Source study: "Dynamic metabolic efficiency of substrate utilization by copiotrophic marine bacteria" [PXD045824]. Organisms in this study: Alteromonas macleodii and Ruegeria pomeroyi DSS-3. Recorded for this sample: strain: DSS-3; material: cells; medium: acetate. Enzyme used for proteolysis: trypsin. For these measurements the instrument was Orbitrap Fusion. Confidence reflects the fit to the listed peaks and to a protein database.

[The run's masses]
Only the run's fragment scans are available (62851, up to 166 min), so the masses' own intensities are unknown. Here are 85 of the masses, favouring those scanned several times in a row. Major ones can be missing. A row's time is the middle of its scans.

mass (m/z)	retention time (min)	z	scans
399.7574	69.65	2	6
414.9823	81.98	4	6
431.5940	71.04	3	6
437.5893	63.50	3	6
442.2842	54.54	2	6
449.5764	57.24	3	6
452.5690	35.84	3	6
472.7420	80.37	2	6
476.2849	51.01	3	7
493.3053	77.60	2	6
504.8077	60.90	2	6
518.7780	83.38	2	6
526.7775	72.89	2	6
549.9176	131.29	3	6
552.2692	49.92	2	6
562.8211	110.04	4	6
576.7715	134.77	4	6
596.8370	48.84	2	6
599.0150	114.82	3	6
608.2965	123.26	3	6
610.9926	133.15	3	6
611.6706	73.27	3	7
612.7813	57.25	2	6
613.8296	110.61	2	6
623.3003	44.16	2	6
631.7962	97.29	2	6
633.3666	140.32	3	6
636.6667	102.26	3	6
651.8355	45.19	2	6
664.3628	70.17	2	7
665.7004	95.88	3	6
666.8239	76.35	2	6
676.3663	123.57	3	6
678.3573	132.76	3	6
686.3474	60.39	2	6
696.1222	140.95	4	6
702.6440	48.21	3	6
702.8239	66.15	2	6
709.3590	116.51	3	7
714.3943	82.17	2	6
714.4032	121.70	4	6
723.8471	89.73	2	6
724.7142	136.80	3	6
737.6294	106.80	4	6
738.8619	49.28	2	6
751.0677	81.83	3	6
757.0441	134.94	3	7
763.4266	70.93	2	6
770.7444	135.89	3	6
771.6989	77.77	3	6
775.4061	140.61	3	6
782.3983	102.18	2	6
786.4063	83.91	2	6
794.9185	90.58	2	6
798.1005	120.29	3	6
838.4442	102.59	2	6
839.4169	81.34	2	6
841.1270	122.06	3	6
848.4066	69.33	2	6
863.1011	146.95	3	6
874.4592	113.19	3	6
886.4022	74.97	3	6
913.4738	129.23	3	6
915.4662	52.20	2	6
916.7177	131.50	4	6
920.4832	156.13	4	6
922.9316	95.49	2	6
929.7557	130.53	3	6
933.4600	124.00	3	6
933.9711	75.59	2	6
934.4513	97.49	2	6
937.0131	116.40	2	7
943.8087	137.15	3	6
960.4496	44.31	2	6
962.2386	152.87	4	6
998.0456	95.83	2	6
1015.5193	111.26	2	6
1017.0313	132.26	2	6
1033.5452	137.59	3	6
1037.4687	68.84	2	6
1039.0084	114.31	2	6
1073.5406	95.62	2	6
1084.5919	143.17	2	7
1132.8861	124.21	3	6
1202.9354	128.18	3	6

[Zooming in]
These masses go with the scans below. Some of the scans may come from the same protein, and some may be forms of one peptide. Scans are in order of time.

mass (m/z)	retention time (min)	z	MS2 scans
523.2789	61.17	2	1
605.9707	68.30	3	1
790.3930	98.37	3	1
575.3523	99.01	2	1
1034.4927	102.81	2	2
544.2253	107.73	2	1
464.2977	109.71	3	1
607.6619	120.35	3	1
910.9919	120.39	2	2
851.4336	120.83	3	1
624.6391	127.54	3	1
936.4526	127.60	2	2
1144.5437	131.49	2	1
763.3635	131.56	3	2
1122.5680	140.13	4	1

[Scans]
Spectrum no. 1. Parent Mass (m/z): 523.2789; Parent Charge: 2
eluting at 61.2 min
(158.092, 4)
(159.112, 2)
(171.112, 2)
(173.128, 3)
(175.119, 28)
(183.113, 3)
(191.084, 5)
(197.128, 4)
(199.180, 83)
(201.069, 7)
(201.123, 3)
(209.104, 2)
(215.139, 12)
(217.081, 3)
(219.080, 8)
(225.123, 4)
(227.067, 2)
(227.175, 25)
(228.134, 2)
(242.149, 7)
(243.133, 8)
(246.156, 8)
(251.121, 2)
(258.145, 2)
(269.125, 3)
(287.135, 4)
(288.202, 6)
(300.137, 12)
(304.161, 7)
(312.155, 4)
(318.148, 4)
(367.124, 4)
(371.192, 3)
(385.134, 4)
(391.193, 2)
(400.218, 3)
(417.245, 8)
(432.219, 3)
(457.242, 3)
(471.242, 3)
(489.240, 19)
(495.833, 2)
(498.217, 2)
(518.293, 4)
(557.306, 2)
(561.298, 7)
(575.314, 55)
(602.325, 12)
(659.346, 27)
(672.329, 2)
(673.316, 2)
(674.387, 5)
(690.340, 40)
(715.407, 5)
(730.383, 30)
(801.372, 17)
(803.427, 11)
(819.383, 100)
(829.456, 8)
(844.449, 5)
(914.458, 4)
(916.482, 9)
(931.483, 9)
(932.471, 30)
Candidate: LLEDGTLER 0.99
Source protein: Phospholipase, patatin-like family (SPO2064, Q5LRR1)
Labelled peaks: 158.09: y1-NH3; 175.12: y1; 197.13: internal TL-H2O; 199.18: a2; 215.14: internal TL; 225.12: internal LE-H2O; 227.18: b2; 243.13: internal LE; 287.14: y2-NH3; 304.16: y2; 400.22: y3-NH3; 417.25: y3; 471.24: b4; 518.29: y4; 557.31: y5-H2O; 575.31: y5; 672.33: y6-H2O; 673.32: y6-NH3; 690.34: y6; 801.37: y7-H2O; 819.38: y7; 914.46: y8-H2O; 932.47: y8
Probably co-isolated: LQEIGISER [z=2] - 242.15: b2; 371.19: b3; 391.19: y3; 561.30: y5; 674.39: y6; 803.43: y7; 931.48: y8

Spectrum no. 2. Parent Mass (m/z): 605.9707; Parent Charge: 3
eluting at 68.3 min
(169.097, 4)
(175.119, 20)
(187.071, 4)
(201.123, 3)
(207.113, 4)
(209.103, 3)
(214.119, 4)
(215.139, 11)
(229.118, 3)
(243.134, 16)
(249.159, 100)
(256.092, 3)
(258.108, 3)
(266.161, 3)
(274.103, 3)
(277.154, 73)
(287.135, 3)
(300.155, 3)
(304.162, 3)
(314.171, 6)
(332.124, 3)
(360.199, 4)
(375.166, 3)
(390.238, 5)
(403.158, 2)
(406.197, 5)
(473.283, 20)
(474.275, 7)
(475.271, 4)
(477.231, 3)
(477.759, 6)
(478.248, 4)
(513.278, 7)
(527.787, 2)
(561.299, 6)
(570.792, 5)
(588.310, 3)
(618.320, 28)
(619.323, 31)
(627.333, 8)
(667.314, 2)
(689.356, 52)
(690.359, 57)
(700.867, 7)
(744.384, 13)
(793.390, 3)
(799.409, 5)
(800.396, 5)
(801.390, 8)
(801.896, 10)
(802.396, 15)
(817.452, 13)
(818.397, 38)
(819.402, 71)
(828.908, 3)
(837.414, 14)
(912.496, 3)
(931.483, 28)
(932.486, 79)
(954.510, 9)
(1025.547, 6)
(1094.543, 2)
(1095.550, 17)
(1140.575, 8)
Candidate: AAADSFLDAHKTDLGQR 0.99
Source protein: Phospholipase, patatin-like family (SPO2064, Q5LRR1)
Labelled peaks: 175.12: y1; 214.12: b3; 256.09: internal ADS-H2O; 258.11: internal AAD; 274.10: internal ADS; 300.16: internal LDA; 360.20: y3; 473.28: y4; 477.76: y8²⁺; 513.28: y9²⁺; 570.79: y10²⁺; 588.31: y5; 627.33: y11²⁺; 689.36: y6; 700.87: y12²⁺; 744.38: y13²⁺; 793.39: y14-NH3²⁺; 801.90: y14²⁺; 802.40: y14²⁺+i; 817.45: y7; 828.91: y15-NH3²⁺; 837.41: y15²⁺; 954.51: y8; 1025.55: y9; 1140.58: y10

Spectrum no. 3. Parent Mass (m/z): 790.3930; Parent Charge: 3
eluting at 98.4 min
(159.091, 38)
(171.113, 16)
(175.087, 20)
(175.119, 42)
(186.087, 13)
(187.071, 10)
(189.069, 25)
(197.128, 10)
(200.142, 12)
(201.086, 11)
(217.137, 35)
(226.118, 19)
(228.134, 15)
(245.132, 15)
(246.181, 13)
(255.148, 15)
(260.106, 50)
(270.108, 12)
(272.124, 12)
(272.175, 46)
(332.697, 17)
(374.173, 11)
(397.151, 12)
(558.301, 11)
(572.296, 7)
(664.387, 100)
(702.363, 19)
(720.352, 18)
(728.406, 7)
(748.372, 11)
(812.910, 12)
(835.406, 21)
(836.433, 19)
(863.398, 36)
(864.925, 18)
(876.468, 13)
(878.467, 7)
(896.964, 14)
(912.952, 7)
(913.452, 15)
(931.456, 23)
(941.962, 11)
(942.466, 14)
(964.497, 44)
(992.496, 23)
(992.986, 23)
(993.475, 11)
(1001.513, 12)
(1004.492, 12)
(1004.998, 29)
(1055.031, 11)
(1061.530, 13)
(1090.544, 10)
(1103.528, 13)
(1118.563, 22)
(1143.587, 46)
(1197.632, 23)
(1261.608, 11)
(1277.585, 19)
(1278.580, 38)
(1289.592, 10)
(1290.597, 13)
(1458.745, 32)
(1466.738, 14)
Candidate: MGAVTDDRISGWLGAGDPAHLAR via the M+3 peak 0.90
Source protein: Phospholipase, patatin-like family (SPO2064, Q5LRR1)
Labelled peaks: 159.09: Imm-W; 175.12: y1; 186.09: internal GAG; 189.07: b2; 228.13: internal GAV; 260.11: b3; 270.11: internal GDP; 332.70: y6²⁺; 664.39: y6; 836.43: y8; 964.50: y10; 1004.49: y19²⁺; 1005.00: y19²⁺+i; 1289.59: b12; 1290.60: b12+i

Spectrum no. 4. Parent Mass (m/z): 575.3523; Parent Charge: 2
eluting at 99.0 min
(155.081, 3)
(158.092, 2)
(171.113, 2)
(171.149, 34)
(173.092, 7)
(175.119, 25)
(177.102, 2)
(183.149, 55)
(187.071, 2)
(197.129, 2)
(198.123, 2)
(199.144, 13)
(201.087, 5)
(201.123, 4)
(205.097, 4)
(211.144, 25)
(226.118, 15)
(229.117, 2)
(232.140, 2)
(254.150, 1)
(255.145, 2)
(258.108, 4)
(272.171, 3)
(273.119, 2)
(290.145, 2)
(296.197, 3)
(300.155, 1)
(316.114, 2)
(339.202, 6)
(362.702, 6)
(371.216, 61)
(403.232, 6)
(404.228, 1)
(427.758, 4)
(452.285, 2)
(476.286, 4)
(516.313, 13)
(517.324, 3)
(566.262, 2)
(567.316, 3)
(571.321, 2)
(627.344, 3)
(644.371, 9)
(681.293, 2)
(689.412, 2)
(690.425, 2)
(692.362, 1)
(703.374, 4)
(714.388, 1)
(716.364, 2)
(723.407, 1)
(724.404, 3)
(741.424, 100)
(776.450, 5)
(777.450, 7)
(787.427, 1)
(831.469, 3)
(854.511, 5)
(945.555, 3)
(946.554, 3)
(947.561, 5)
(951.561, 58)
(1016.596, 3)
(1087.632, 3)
Candidate: VVPLPQILDR 0.99
Source protein: Phospholipase, patatin-like family (SPO2064, Q5LRR1)
Labelled peaks: 158.09: y1-NH3; 171.15: a2; 175.12: y1; 183.15: internal PL-CO; 197.13: internal VP; 198.12: internal PQ-CO; 199.14: b2; 201.12: internal LD-CO; 211.14: internal PL; 226.12: internal PQ; 229.12: internal LD; 273.12: y2-NH3; 290.15: y2; 296.20: b3; 339.20: internal LPQ; 362.70: y6-NH3²⁺; 371.22: y6²⁺; 403.23: y3; 427.76: y7²⁺; 452.29: internal LPQI; 476.29: y8²⁺; 516.31: y4; 567.32: internal PQILD; 627.34: y5-NH3; 644.37: y5; 723.41: y6-H2O; 724.40: y6-NH3; 741.42: y6; 854.51: y7; 951.56: y8

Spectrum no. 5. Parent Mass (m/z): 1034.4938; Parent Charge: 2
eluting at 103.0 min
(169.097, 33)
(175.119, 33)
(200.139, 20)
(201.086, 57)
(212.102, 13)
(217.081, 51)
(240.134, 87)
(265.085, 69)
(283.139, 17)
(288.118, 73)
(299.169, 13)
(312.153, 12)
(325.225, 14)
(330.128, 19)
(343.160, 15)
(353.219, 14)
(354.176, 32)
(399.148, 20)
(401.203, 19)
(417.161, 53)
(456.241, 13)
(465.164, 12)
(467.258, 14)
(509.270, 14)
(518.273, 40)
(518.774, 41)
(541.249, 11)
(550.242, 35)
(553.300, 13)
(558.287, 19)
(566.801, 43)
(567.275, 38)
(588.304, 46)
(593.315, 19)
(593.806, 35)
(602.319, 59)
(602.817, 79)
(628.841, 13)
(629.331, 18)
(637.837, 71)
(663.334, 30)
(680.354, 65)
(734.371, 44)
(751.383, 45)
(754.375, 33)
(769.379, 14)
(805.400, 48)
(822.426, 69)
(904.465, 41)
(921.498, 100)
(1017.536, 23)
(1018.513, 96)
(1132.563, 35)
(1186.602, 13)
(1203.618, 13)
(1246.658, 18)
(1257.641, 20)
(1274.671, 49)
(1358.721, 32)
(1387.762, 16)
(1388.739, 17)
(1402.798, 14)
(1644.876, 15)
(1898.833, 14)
Candidate: no confident match

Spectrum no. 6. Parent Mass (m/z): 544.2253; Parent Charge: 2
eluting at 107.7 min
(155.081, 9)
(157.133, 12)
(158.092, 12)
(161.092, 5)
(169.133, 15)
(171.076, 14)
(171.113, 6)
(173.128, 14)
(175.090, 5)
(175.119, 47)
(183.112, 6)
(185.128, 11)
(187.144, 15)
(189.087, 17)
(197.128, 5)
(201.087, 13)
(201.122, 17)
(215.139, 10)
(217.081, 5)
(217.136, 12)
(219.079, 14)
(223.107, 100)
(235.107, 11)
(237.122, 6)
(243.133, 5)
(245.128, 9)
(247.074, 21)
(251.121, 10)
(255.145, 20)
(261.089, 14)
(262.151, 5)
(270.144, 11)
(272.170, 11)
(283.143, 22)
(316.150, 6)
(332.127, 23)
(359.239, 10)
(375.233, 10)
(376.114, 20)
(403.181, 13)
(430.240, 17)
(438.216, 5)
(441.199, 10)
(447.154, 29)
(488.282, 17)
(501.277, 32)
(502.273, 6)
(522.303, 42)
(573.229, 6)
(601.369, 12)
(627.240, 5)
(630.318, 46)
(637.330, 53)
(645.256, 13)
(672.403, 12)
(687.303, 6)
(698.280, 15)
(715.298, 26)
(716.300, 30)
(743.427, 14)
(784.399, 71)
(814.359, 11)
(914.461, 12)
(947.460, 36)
Candidate: STVDMEAMFG 0.90
Source protein: Phospholipase, patatin-like family (SPO2064, Q5LRR1)
Labelled peaks: 161.09: a2; 171.08: b2-H2O; 189.09: b2; 223.11: y2; 270.14: b3-H2O; 403.18: b4; 645.26: b6-H2O; 716.30: b7-H2O
Probably co-isolated: ADRDDAAVAAALEALR [z=3] - 175.12: y1; 359.24: y3; 488.28: y4; 573.23: b5; 601.37: y5; 672.40: y6; 715.30: b7

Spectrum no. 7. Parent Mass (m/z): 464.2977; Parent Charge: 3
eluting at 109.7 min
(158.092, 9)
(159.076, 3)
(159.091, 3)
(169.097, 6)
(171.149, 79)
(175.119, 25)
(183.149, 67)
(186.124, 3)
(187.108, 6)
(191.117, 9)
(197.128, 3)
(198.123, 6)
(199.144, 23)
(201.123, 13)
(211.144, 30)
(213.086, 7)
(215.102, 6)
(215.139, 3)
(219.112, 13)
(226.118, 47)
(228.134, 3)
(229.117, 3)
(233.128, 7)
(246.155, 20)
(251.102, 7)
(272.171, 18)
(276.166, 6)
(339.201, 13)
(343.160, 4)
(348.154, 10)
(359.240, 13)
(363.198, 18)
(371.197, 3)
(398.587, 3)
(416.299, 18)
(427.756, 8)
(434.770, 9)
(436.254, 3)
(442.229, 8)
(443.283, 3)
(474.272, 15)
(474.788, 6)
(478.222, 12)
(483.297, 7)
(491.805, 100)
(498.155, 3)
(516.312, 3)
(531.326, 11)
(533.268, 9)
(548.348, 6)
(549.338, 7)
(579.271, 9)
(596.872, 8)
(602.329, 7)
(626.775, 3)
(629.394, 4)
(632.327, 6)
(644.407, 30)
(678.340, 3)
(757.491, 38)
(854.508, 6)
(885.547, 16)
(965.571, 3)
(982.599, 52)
Relative to scan 4, the neutral mass is about 241.18 Da heavier. Recurring here: scan 4's b2. Moved by the same mass: scan 4's y1 to 416.30 (y3 here), y2 to 531.33 (y4 here), y3 to 644.41 (y5 here), y4 to 757.49 (y6 here), y5 to 885.55 (y7 here).
Candidate: VVPLPQILDRLK 0.99
Source protein: Phospholipase, patatin-like family (SPO2064, Q5LRR1)
Labelled peaks: 171.15: a2; 183.15: internal PL-CO; 197.13: internal VP; 198.12: internal PQ-CO; 199.14: b2; 201.12: internal LD-CO; 211.14: internal PL; 226.12: internal PQ; 229.12: internal LD; 339.20: internal LPQ; 416.30: y3; 434.77: y7-NH3²⁺; 436.25: internal PLPQ; 443.28: y7²⁺; 483.30: y8-NH3²⁺; 491.81: y8²⁺; 531.33: y4; 548.35: y9²⁺; 549.34: internal PLPQI; 596.87: y10²⁺; 644.41: y5; 757.49: y6; 885.55: y7; 965.57: y8-NH3; 982.60: y8

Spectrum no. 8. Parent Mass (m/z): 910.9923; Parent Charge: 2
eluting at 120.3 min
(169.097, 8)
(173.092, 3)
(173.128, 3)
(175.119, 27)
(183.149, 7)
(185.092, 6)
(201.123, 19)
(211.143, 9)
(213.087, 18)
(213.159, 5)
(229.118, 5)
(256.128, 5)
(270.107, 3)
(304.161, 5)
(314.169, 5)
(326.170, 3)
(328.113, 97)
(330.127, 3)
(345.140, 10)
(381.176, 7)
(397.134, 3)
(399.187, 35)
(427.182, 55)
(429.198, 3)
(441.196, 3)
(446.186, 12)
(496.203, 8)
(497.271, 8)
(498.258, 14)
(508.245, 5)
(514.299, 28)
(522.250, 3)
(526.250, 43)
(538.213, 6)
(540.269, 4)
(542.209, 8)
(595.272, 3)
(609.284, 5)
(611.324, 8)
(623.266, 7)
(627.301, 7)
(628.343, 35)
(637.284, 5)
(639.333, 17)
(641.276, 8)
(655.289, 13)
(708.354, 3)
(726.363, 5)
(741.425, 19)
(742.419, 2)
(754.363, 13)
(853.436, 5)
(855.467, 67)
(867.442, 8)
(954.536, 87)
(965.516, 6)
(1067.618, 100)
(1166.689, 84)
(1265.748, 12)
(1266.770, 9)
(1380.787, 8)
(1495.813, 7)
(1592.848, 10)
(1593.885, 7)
Candidate: DLPDDVVIVNINPLER 0.99
Source protein: Phospholipase, patatin-like family (SPO2064, Q5LRR1)
Labelled peaks: 175.12: y1; 183.15: internal LP-CO; 185.09: internal PD-CO; 201.12: a2; 211.14: internal LP; 213.09: internal PD; 213.16: internal VI; 229.12: b2; 304.16: y2; 314.17: internal DVV; 326.17: b3; 328.11: internal PDD; 330.13: internal DDV; 427.18: internal PDDV; 429.20: internal DDVV; 441.20: b4; 497.27: y4-NH3; 514.30: y4; 526.25: internal PDDVV; 538.21: b5-H2O; 627.30: a6; 628.34: y5; 637.28: b6-H2O; 639.33: internal PDDVVI; 655.29: b6; 726.36: a7; 741.43: y6; 754.36: b7; 855.47: y7; 867.44: b8; 954.54: y8; 1067.62: y9; 1166.69: y10; 1265.75: y11; 1380.79: y12; 1495.81: y13; 1592.85: y14

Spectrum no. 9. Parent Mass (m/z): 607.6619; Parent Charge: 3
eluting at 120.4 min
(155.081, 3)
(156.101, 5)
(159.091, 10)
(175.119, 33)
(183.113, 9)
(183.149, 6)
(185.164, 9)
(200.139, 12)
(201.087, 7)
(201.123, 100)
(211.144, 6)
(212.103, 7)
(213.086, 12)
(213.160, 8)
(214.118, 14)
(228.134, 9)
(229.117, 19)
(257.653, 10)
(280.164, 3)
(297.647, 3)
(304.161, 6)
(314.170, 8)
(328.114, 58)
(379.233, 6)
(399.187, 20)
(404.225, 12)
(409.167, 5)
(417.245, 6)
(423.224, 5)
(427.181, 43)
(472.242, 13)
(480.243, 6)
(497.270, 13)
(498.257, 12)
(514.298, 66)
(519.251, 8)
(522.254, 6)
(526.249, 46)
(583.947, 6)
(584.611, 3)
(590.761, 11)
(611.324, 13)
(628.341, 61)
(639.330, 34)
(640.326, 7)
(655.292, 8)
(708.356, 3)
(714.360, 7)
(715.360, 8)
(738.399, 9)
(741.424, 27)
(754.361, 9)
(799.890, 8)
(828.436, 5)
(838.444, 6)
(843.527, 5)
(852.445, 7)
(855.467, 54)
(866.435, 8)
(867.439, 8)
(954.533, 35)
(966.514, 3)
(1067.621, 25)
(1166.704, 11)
Same neutral mass as scan 8, at another charge and at about the same time. The peaks in common include that scan's y1, y2, y4, y5, y6, y7, y8 and y9.
Candidate: DLPDDVVIVNINPLER 0.99
Source protein: Phospholipase, patatin-like family (SPO2064, Q5LRR1)
Labelled peaks: 175.12: y1; 183.15: internal LP-CO; 185.16: internal VI-CO; 200.14: internal NI-CO; 201.12: a2; 211.14: internal LP; 212.10: internal NP; 213.09: internal PD; 213.16: internal VI; 214.12: internal VN; 228.13: internal NI; 229.12: b2; 257.65: y4²⁺; 304.16: y2; 314.17: internal DVV; 328.11: internal PDD; 417.25: y3; 427.18: internal PDDV; 497.27: y4-NH3; 514.30: y4; 526.25: internal PDDVV; 628.34: y5; 639.33: internal PDDVVI; 655.29: b6; 741.42: y6; 754.36: b7; 838.44: y7-NH3; 855.47: y7; 867.44: b8; 954.53: y8; 966.51: b9; 1067.62: y9

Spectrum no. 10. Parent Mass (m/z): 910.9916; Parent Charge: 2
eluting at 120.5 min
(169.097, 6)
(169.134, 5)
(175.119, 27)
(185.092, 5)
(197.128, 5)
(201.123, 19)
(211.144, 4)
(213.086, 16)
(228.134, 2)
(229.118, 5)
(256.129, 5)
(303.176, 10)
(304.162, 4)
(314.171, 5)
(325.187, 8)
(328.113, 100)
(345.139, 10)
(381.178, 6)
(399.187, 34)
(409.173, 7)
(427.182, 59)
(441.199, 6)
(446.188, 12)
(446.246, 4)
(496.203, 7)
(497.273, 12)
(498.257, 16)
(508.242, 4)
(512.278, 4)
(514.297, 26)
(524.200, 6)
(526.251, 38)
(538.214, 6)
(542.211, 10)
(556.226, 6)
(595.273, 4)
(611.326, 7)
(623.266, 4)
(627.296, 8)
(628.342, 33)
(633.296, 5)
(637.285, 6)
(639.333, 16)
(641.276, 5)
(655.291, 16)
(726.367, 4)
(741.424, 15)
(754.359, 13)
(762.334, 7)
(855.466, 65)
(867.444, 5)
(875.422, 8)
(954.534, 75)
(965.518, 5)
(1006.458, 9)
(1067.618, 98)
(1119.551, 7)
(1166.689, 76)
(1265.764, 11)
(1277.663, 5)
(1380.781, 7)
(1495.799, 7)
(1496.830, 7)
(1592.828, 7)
Same precursor as scan 8 and at about the same time. Recurring here: that scan's y6, y7, y8, y9, y10, y11, y12 and y13.
Candidate: DLPDDVVIVNINPLER 0.99
Source protein: Phospholipase, patatin-like family (SPO2064, Q5LRR1)
Labelled peaks: 175.12: y1; 185.09: internal PD-CO; 201.12: a2; 211.14: internal LP; 213.09: internal PD; 228.13: internal NI; 229.12: b2; 304.16: y2; 314.17: internal DVV; 325.19: internal INP; 328.11: internal PDD; 427.18: internal PDDV; 441.20: b4; 497.27: y4-NH3; 514.30: y4; 526.25: internal PDDVV; 538.21: b5-H2O; 556.23: b5; 627.30: a6; 628.34: y5; 637.29: b6-H2O; 639.33: internal PDDVVI; 655.29: b6; 726.37: a7; 741.42: y6; 754.36: b7; 855.47: y7; 867.44: b8; 954.53: y8; 1067.62: y9; 1166.69: y10; 1265.76: y11; 1380.78: y12; 1495.80: y13

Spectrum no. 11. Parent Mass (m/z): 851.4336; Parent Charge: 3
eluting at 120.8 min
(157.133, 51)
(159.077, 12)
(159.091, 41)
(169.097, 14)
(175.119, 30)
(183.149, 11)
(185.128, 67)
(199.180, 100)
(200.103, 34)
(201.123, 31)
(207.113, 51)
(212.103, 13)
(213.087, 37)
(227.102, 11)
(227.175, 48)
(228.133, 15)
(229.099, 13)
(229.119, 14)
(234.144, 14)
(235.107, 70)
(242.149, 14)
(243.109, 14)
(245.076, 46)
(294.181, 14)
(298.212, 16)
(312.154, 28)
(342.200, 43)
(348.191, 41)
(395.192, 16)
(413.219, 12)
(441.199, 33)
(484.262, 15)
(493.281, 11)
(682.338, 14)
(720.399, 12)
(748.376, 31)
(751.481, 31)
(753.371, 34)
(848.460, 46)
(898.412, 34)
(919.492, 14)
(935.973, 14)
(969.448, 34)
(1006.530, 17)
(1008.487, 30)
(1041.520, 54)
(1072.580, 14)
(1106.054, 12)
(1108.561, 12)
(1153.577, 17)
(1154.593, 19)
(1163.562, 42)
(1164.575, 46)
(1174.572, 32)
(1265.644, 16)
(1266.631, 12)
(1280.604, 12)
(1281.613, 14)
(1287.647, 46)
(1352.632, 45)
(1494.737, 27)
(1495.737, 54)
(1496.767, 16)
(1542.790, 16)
Candidate: LLDEPDVEVAAITGTSAGALNGAAFK with a sodium ion in place of a proton (+21.982 Da); the site is not settled 0.40
Source protein: Phospholipase, patatin-like family (SPO2064, Q5LRR1), if the peptide is right
Labelled peaks: 199.18: a2; 200.10: internal AGA; 227.18: b2; 242.15: internal VAA; 243.11: internal NGA; 294.18: y2; 342.20: b3; 348.19: y3-NH3; 493.28: y5; 720.40: y7; 848.46: y9; 919.49: y10; 1006.53: y11; 1041.52: y22²⁺; 1106.05: y23²⁺; 1163.56: y24²⁺; 1174.57: b11; 1265.64: y14; 1287.65: b12

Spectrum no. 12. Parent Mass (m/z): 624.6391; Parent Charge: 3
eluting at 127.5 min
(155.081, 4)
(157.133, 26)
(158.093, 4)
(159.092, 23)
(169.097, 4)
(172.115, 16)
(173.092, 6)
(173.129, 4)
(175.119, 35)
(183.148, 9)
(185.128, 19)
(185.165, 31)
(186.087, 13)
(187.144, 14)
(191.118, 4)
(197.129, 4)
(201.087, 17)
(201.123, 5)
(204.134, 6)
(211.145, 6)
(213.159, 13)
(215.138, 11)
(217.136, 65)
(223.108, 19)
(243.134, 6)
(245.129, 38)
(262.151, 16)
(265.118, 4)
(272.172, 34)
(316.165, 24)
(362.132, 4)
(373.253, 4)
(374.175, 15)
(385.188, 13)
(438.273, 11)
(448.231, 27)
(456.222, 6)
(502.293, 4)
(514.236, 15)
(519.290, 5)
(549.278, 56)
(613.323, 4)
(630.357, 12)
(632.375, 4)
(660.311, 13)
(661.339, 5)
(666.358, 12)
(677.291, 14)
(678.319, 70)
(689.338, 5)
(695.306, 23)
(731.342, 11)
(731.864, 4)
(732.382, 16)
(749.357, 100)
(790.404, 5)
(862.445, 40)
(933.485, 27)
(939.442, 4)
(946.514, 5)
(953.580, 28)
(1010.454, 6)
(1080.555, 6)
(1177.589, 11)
Candidate: MLEYSAPFALAETWSR 0.99
Source protein: Phospholipase, patatin-like family (SPO2064, Q5LRR1)
Labelled peaks: 157.13: internal AL-CO; 158.09: y1-NH3; 159.09: Imm-W; 169.10: internal AP; 173.09: internal AE-CO; 175.12: y1; 185.13: internal AL; 201.09: internal AE; 215.14: internal LE-CO; 217.14: a2; 243.13: internal LE; 245.13: b2; 262.15: y2; 316.17: internal APF; 374.18: b3; 448.23: y3; 549.28: y4; 660.31: y5-H2O; 677.29: b6-H2O; 678.32: y5; 695.31: b6; 731.34: y6-H2O; 749.36: y6; 862.45: y7; 933.49: y8; 939.44: b8; 1010.45: b9; 1080.56: y9; 1177.59: y10

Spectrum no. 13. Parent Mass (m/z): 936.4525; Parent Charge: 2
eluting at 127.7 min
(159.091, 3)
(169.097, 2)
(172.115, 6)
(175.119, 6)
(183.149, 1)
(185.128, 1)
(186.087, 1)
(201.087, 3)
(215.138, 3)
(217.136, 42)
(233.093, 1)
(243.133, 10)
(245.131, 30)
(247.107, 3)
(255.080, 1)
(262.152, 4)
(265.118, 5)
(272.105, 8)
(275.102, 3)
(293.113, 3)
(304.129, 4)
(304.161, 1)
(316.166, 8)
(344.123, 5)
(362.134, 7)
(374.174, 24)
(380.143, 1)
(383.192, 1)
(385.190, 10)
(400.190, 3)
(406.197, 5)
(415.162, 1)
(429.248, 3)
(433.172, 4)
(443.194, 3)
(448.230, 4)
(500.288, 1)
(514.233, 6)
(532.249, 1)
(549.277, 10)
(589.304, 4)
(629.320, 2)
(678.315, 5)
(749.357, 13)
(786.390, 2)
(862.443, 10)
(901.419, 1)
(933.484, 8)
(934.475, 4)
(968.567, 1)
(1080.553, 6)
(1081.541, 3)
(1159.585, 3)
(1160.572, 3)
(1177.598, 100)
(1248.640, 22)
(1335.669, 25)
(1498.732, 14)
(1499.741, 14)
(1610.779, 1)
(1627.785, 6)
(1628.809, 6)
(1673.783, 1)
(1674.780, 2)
Same neutral mass as scan 12, in a different charge state and at about the same time. Recurring here: that scan's y3, y4, y5, y6, y7, y8, y9 and y10.
Candidate: MLEYSAPFALAETWSR 0.99
Source protein: Phospholipase, patatin-like family (SPO2064, Q5LRR1)
Labelled peaks: 159.09: Imm-W; 169.10: internal AP; 175.12: y1; 185.13: internal AL; 201.09: internal AE; 215.14: internal LE-CO; 217.14: a2; 243.13: internal LE; 245.13: b2; 262.15: y2; 265.12: internal EY-CO; 275.10: internal EY-H2O; 293.11: internal EY; 316.17: internal APF; 362.13: internal EYS-H2O; 374.17: b3; 380.14: internal EYS; 406.20: internal LEY; 429.25: internal PFAL; 448.23: y3; 500.29: internal PFALA; 532.25: y4-NH3; 549.28: y4; 589.30: y10²⁺; 678.32: y5; 749.36: y6; 862.44: y7; 933.48: y8; 1080.55: y9; 1159.59: y10-H2O; 1160.57: y10-NH3; 1177.60: y10; 1248.64: y11; 1335.67: y12; 1498.73: y13; 1499.74: y13+i; 1627.79: y14

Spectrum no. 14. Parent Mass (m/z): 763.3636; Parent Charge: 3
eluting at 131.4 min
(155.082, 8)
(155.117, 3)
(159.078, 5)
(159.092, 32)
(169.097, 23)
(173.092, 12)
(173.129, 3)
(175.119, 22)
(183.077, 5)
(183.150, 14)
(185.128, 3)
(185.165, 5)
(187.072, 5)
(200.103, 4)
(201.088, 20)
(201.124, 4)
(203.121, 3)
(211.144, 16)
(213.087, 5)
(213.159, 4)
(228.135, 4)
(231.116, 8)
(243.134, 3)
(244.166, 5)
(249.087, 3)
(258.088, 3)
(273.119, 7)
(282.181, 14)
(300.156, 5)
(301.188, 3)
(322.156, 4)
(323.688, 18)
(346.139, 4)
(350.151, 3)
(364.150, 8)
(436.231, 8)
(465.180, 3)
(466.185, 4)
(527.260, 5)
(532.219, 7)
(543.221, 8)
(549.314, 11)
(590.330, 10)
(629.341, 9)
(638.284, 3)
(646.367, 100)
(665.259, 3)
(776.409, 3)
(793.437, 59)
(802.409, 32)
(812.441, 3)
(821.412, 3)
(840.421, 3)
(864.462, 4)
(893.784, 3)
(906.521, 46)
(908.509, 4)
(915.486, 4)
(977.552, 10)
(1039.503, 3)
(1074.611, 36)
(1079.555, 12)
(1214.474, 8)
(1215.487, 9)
Candidate: EAYWDGGYTGNPALFPLFNR 0.99
Source protein: Phospholipase, patatin-like family (SPO2064, Q5LRR1)
Labelled peaks: 159.08: internal TG; 159.09: Imm-W; 169.10: internal PA; 173.09: a2; 175.12: y1; 183.08: b2-H2O; 183.15: internal PL-CO; 185.13: internal AL; 201.09: b2; 211.14: internal PL; 273.12: internal TGN; 282.18: internal PAL; 322.16: internal YW-CO; 323.69: y5²⁺; 346.14: b3-H2O; 350.15: internal YW; 364.15: b3; 436.23: y3; 465.18: internal YWD; 532.22: b4-H2O; 549.31: y4; 629.34: y5-NH3; 646.37: y5; 665.26: b5; 776.41: y6-NH3; 793.44: y6; 906.52: y7; 977.55: y8; 1074.61: y9; 1214.47: b11; 1215.49: b11+i
Probably co-isolated: GSEVGAHILSGAVLDPC[+57.0215]GLDALIPDWKEK [z=4] - 590.33: y4; 802.41: y6; 864.46: b9; 1079.56: b12

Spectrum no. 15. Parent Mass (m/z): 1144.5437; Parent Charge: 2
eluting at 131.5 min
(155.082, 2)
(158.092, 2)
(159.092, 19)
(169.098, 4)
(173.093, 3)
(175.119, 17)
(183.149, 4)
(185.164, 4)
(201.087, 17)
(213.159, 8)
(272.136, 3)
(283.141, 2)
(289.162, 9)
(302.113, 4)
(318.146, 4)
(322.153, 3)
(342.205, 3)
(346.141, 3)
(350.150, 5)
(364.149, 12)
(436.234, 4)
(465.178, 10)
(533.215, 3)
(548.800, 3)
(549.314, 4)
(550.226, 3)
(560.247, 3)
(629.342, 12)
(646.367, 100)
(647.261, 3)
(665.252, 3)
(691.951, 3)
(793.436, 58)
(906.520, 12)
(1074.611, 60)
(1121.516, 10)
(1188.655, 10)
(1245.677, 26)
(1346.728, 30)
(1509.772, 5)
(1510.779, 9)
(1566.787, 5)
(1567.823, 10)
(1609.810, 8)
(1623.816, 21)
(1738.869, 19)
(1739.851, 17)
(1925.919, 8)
Same neutral mass as scan 14, at another charge and at about the same time. Shared peaks include scan 14's b5, y1, y3, y4, y5, y6, y7 and y9.
Candidate: EAYWDGGYTGNPALFPLFNR 0.99
Source protein: Phospholipase, patatin-like family (SPO2064, Q5LRR1)
Labelled peaks: 158.09: y1-NH3; 159.09: Imm-W; 169.10: internal PA; 173.09: a2; 175.12: y1; 201.09: b2; 272.14: y2-NH3; 283.14: internal NPA; 289.16: y2; 302.11: internal WD; 322.15: internal YW-CO; 346.14: b3-H2O; 350.15: internal YW; 364.15: b3; 436.23: y3; 465.18: internal YWD; 549.31: y4; 550.23: b4; 629.34: y5-NH3; 646.37: y5; 665.25: b5; 793.44: y6; 906.52: y7; 1074.61: y9; 1188.66: y10; 1245.68: y11; 1346.73: y12; 1509.77: y13; 1510.78: y13+i; 1623.82: y15; 1738.87: y16

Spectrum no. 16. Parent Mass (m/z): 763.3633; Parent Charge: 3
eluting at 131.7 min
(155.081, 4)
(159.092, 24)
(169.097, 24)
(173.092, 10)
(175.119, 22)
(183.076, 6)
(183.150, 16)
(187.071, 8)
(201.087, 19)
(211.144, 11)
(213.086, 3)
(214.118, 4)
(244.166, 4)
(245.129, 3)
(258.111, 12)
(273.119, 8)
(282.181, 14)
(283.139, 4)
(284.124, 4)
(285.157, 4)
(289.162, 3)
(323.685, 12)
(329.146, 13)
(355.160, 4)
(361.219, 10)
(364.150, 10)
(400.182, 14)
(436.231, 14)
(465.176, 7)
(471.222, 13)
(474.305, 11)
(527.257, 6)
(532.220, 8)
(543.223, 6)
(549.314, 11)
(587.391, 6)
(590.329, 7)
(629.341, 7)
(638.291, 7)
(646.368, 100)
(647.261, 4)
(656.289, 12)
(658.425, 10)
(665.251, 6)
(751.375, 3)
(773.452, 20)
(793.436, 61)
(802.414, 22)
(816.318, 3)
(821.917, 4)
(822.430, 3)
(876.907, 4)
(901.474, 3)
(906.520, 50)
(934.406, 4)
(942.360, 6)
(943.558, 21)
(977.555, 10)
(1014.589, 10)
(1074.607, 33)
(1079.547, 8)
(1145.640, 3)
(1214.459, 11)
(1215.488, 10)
The same precursor as scan 14 and at about the same time. Recurring here: that scan's y3, y4, y5, y5²⁺, y6, y7, y8 and y9.
Candidate: EAYWDGGYTGNPALFPLFNR 0.99
Source protein: Phospholipase, patatin-like family (SPO2064, Q5LRR1)
Labelled peaks: 159.09: Imm-W; 169.10: internal PA; 173.09: a2; 175.12: y1; 183.08: b2-H2O; 183.15: internal PL-CO; 201.09: b2; 211.14: internal PL; 245.13: internal FP; 273.12: internal TGN; 282.18: internal PAL; 283.14: internal NPA; 289.16: y2; 323.69: y5²⁺; 364.15: b3; 436.23: y3; 465.18: internal YWD; 532.22: b4-H2O; 549.31: y4; 629.34: y5-NH3; 646.37: y5; 665.25: b5; 793.44: y6; 906.52: y7; 942.36: b8; 977.56: y8; 1074.61: y9
Probably co-isolated: GSEVGAHILSGAVLDPC[+57.0215]GLDALIPDWKEK [z=4] - 590.33: y4; 638.29: b7; 751.38: b8; 802.41: y6; 1079.55: b12

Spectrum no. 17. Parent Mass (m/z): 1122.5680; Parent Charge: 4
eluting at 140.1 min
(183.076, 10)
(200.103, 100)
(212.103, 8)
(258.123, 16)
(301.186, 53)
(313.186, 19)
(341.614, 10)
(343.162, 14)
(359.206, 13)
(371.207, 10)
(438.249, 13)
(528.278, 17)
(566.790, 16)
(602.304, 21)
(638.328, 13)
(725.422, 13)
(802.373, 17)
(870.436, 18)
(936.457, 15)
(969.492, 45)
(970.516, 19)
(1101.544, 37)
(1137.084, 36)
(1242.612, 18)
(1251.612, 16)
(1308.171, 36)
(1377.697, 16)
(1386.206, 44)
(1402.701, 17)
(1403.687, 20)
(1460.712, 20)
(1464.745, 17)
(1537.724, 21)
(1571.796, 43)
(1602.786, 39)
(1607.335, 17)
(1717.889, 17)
Candidate: no reliable match

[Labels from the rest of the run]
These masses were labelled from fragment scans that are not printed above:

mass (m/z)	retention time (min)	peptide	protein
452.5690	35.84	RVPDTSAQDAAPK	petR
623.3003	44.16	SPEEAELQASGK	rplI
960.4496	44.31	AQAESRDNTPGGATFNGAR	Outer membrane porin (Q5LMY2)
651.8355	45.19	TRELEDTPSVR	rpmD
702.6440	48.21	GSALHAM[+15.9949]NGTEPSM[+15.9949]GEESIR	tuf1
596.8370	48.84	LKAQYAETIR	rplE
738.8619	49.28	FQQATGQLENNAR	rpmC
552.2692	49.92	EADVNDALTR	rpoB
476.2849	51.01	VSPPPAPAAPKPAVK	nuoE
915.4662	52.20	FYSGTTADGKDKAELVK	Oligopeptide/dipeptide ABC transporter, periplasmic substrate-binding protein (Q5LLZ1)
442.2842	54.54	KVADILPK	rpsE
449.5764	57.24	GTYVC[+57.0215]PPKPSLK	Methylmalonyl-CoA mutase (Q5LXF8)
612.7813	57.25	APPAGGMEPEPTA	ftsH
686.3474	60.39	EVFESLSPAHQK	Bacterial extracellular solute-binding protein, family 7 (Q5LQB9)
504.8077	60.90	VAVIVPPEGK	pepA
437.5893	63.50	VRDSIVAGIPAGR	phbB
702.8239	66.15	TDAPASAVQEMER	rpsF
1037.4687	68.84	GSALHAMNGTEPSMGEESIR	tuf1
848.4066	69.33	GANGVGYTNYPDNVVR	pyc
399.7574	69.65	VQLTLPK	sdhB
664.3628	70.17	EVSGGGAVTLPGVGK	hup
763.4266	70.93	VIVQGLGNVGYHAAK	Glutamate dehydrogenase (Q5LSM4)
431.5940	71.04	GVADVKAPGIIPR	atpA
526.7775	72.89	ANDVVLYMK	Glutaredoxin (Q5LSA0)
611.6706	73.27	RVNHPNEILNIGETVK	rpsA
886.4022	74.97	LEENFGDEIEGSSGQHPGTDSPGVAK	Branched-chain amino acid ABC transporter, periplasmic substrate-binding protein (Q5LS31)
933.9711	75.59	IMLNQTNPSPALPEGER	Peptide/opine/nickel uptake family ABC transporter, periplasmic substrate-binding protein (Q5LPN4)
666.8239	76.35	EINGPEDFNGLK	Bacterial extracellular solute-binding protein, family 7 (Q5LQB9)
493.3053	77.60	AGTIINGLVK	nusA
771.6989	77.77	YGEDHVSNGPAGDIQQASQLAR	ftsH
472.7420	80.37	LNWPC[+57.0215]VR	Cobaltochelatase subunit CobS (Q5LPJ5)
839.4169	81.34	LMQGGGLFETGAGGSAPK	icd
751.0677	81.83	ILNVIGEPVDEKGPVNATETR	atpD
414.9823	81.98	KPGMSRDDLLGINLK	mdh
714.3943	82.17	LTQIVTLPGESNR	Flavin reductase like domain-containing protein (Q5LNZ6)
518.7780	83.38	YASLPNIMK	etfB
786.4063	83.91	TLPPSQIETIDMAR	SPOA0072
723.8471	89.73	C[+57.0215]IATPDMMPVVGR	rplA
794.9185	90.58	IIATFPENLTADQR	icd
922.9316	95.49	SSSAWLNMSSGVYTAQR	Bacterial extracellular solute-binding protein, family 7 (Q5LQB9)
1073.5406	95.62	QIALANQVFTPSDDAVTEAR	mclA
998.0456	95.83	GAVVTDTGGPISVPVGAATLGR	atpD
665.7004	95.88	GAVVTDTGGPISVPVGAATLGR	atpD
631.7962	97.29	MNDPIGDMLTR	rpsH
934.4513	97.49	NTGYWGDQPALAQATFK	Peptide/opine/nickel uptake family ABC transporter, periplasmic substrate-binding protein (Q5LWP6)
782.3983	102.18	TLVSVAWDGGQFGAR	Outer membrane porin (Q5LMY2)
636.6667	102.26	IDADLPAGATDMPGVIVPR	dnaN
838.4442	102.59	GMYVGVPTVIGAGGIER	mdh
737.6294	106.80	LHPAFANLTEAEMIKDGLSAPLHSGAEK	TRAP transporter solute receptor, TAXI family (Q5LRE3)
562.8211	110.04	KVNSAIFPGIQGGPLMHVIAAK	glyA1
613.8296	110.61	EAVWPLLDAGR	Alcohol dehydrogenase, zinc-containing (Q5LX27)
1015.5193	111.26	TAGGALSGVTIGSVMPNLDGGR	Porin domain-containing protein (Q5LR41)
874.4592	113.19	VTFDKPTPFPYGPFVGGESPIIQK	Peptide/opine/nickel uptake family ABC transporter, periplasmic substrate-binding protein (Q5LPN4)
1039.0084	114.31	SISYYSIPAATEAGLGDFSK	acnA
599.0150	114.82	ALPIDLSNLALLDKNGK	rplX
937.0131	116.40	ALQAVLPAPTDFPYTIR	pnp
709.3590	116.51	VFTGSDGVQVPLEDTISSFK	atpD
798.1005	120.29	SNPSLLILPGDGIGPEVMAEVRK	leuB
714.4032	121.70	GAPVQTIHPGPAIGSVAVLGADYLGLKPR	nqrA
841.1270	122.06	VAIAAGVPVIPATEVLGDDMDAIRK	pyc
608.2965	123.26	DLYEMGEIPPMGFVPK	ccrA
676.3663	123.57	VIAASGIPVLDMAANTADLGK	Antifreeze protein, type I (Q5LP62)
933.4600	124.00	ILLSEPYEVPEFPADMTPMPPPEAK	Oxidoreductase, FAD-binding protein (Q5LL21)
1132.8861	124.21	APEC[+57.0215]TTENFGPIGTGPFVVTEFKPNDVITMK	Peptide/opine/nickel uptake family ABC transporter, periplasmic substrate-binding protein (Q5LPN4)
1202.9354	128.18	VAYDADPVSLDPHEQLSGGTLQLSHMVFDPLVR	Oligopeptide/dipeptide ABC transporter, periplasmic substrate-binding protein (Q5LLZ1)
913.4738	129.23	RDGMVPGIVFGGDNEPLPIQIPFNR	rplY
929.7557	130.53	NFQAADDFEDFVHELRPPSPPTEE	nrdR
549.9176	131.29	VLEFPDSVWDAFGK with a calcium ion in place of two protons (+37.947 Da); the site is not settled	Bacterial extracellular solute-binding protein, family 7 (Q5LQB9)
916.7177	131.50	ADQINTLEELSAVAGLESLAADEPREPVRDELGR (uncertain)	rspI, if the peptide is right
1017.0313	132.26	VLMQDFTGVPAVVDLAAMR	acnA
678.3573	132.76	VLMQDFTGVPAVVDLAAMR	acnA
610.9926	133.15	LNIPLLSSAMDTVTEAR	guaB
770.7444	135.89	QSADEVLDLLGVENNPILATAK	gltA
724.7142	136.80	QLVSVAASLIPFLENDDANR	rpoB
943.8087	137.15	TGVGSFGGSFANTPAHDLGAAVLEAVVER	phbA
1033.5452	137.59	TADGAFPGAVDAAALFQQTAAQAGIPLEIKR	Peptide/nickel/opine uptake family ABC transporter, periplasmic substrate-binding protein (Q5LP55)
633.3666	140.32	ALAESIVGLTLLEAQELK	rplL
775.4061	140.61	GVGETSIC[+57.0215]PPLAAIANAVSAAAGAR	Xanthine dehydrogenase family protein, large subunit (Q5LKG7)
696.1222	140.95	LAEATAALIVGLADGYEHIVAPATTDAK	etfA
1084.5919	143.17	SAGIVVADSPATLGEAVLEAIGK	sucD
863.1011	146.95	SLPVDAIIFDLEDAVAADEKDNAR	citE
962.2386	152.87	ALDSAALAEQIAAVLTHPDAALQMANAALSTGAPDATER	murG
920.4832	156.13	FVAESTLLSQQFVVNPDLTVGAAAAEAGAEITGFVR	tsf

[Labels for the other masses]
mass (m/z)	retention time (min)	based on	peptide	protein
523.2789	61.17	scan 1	LLEDGTLER	Phospholipase, patatin-like family (Q5LRR1)
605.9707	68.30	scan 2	AAADSFLDAHKTDLGQR	Phospholipase, patatin-like family (Q5LRR1)
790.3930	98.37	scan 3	MGAVTDDRISGWLGAGDPAHLAR via the M+3 peak	Phospholipase, patatin-like family (Q5LRR1)
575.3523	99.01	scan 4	VVPLPQILDR	Phospholipase, patatin-like family (Q5LRR1)
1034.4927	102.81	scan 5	no label	-
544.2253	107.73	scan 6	STVDMEAMFG	Phospholipase, patatin-like family (Q5LRR1)
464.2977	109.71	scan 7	VVPLPQILDRLK	Phospholipase, patatin-like family (Q5LRR1)
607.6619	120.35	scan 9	DLPDDVVIVNINPLER	Phospholipase, patatin-like family (Q5LRR1)
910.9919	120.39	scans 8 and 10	DLPDDVVIVNINPLER	Phospholipase, patatin-like family (Q5LRR1)
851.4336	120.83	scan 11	LLDEPDVEVAAITGTSAGALNGAAFK, carrying a sodium ion in place of a proton (+21.982 Da) at an undetermined site (only a guess)	Phospholipase, patatin-like family (Q5LRR1), if the peptide is right
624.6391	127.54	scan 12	MLEYSAPFALAETWSR	Phospholipase, patatin-like family (Q5LRR1)
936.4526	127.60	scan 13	MLEYSAPFALAETWSR	Phospholipase, patatin-like family (Q5LRR1)
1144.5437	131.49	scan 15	EAYWDGGYTGNPALFPLFNR	Phospholipase, patatin-like family (Q5LRR1)
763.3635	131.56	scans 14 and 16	EAYWDGGYTGNPALFPLFNR	Phospholipase, patatin-like family (Q5LRR1)
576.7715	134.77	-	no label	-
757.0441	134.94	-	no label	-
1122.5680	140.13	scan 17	no label	-

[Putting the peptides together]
- Scans 1, 2, 3, 4, 6, 7, 8, 9, 10, 12, 13, 14, 15 and 16: 9 peptides of Phospholipase, patatin-like family (SPO2064, Q5LRR1). These scans cover residues 74-112, 196-231, 267-275, 301-312 and 317-343 of its 343 residues. Scan 11 may belong here too.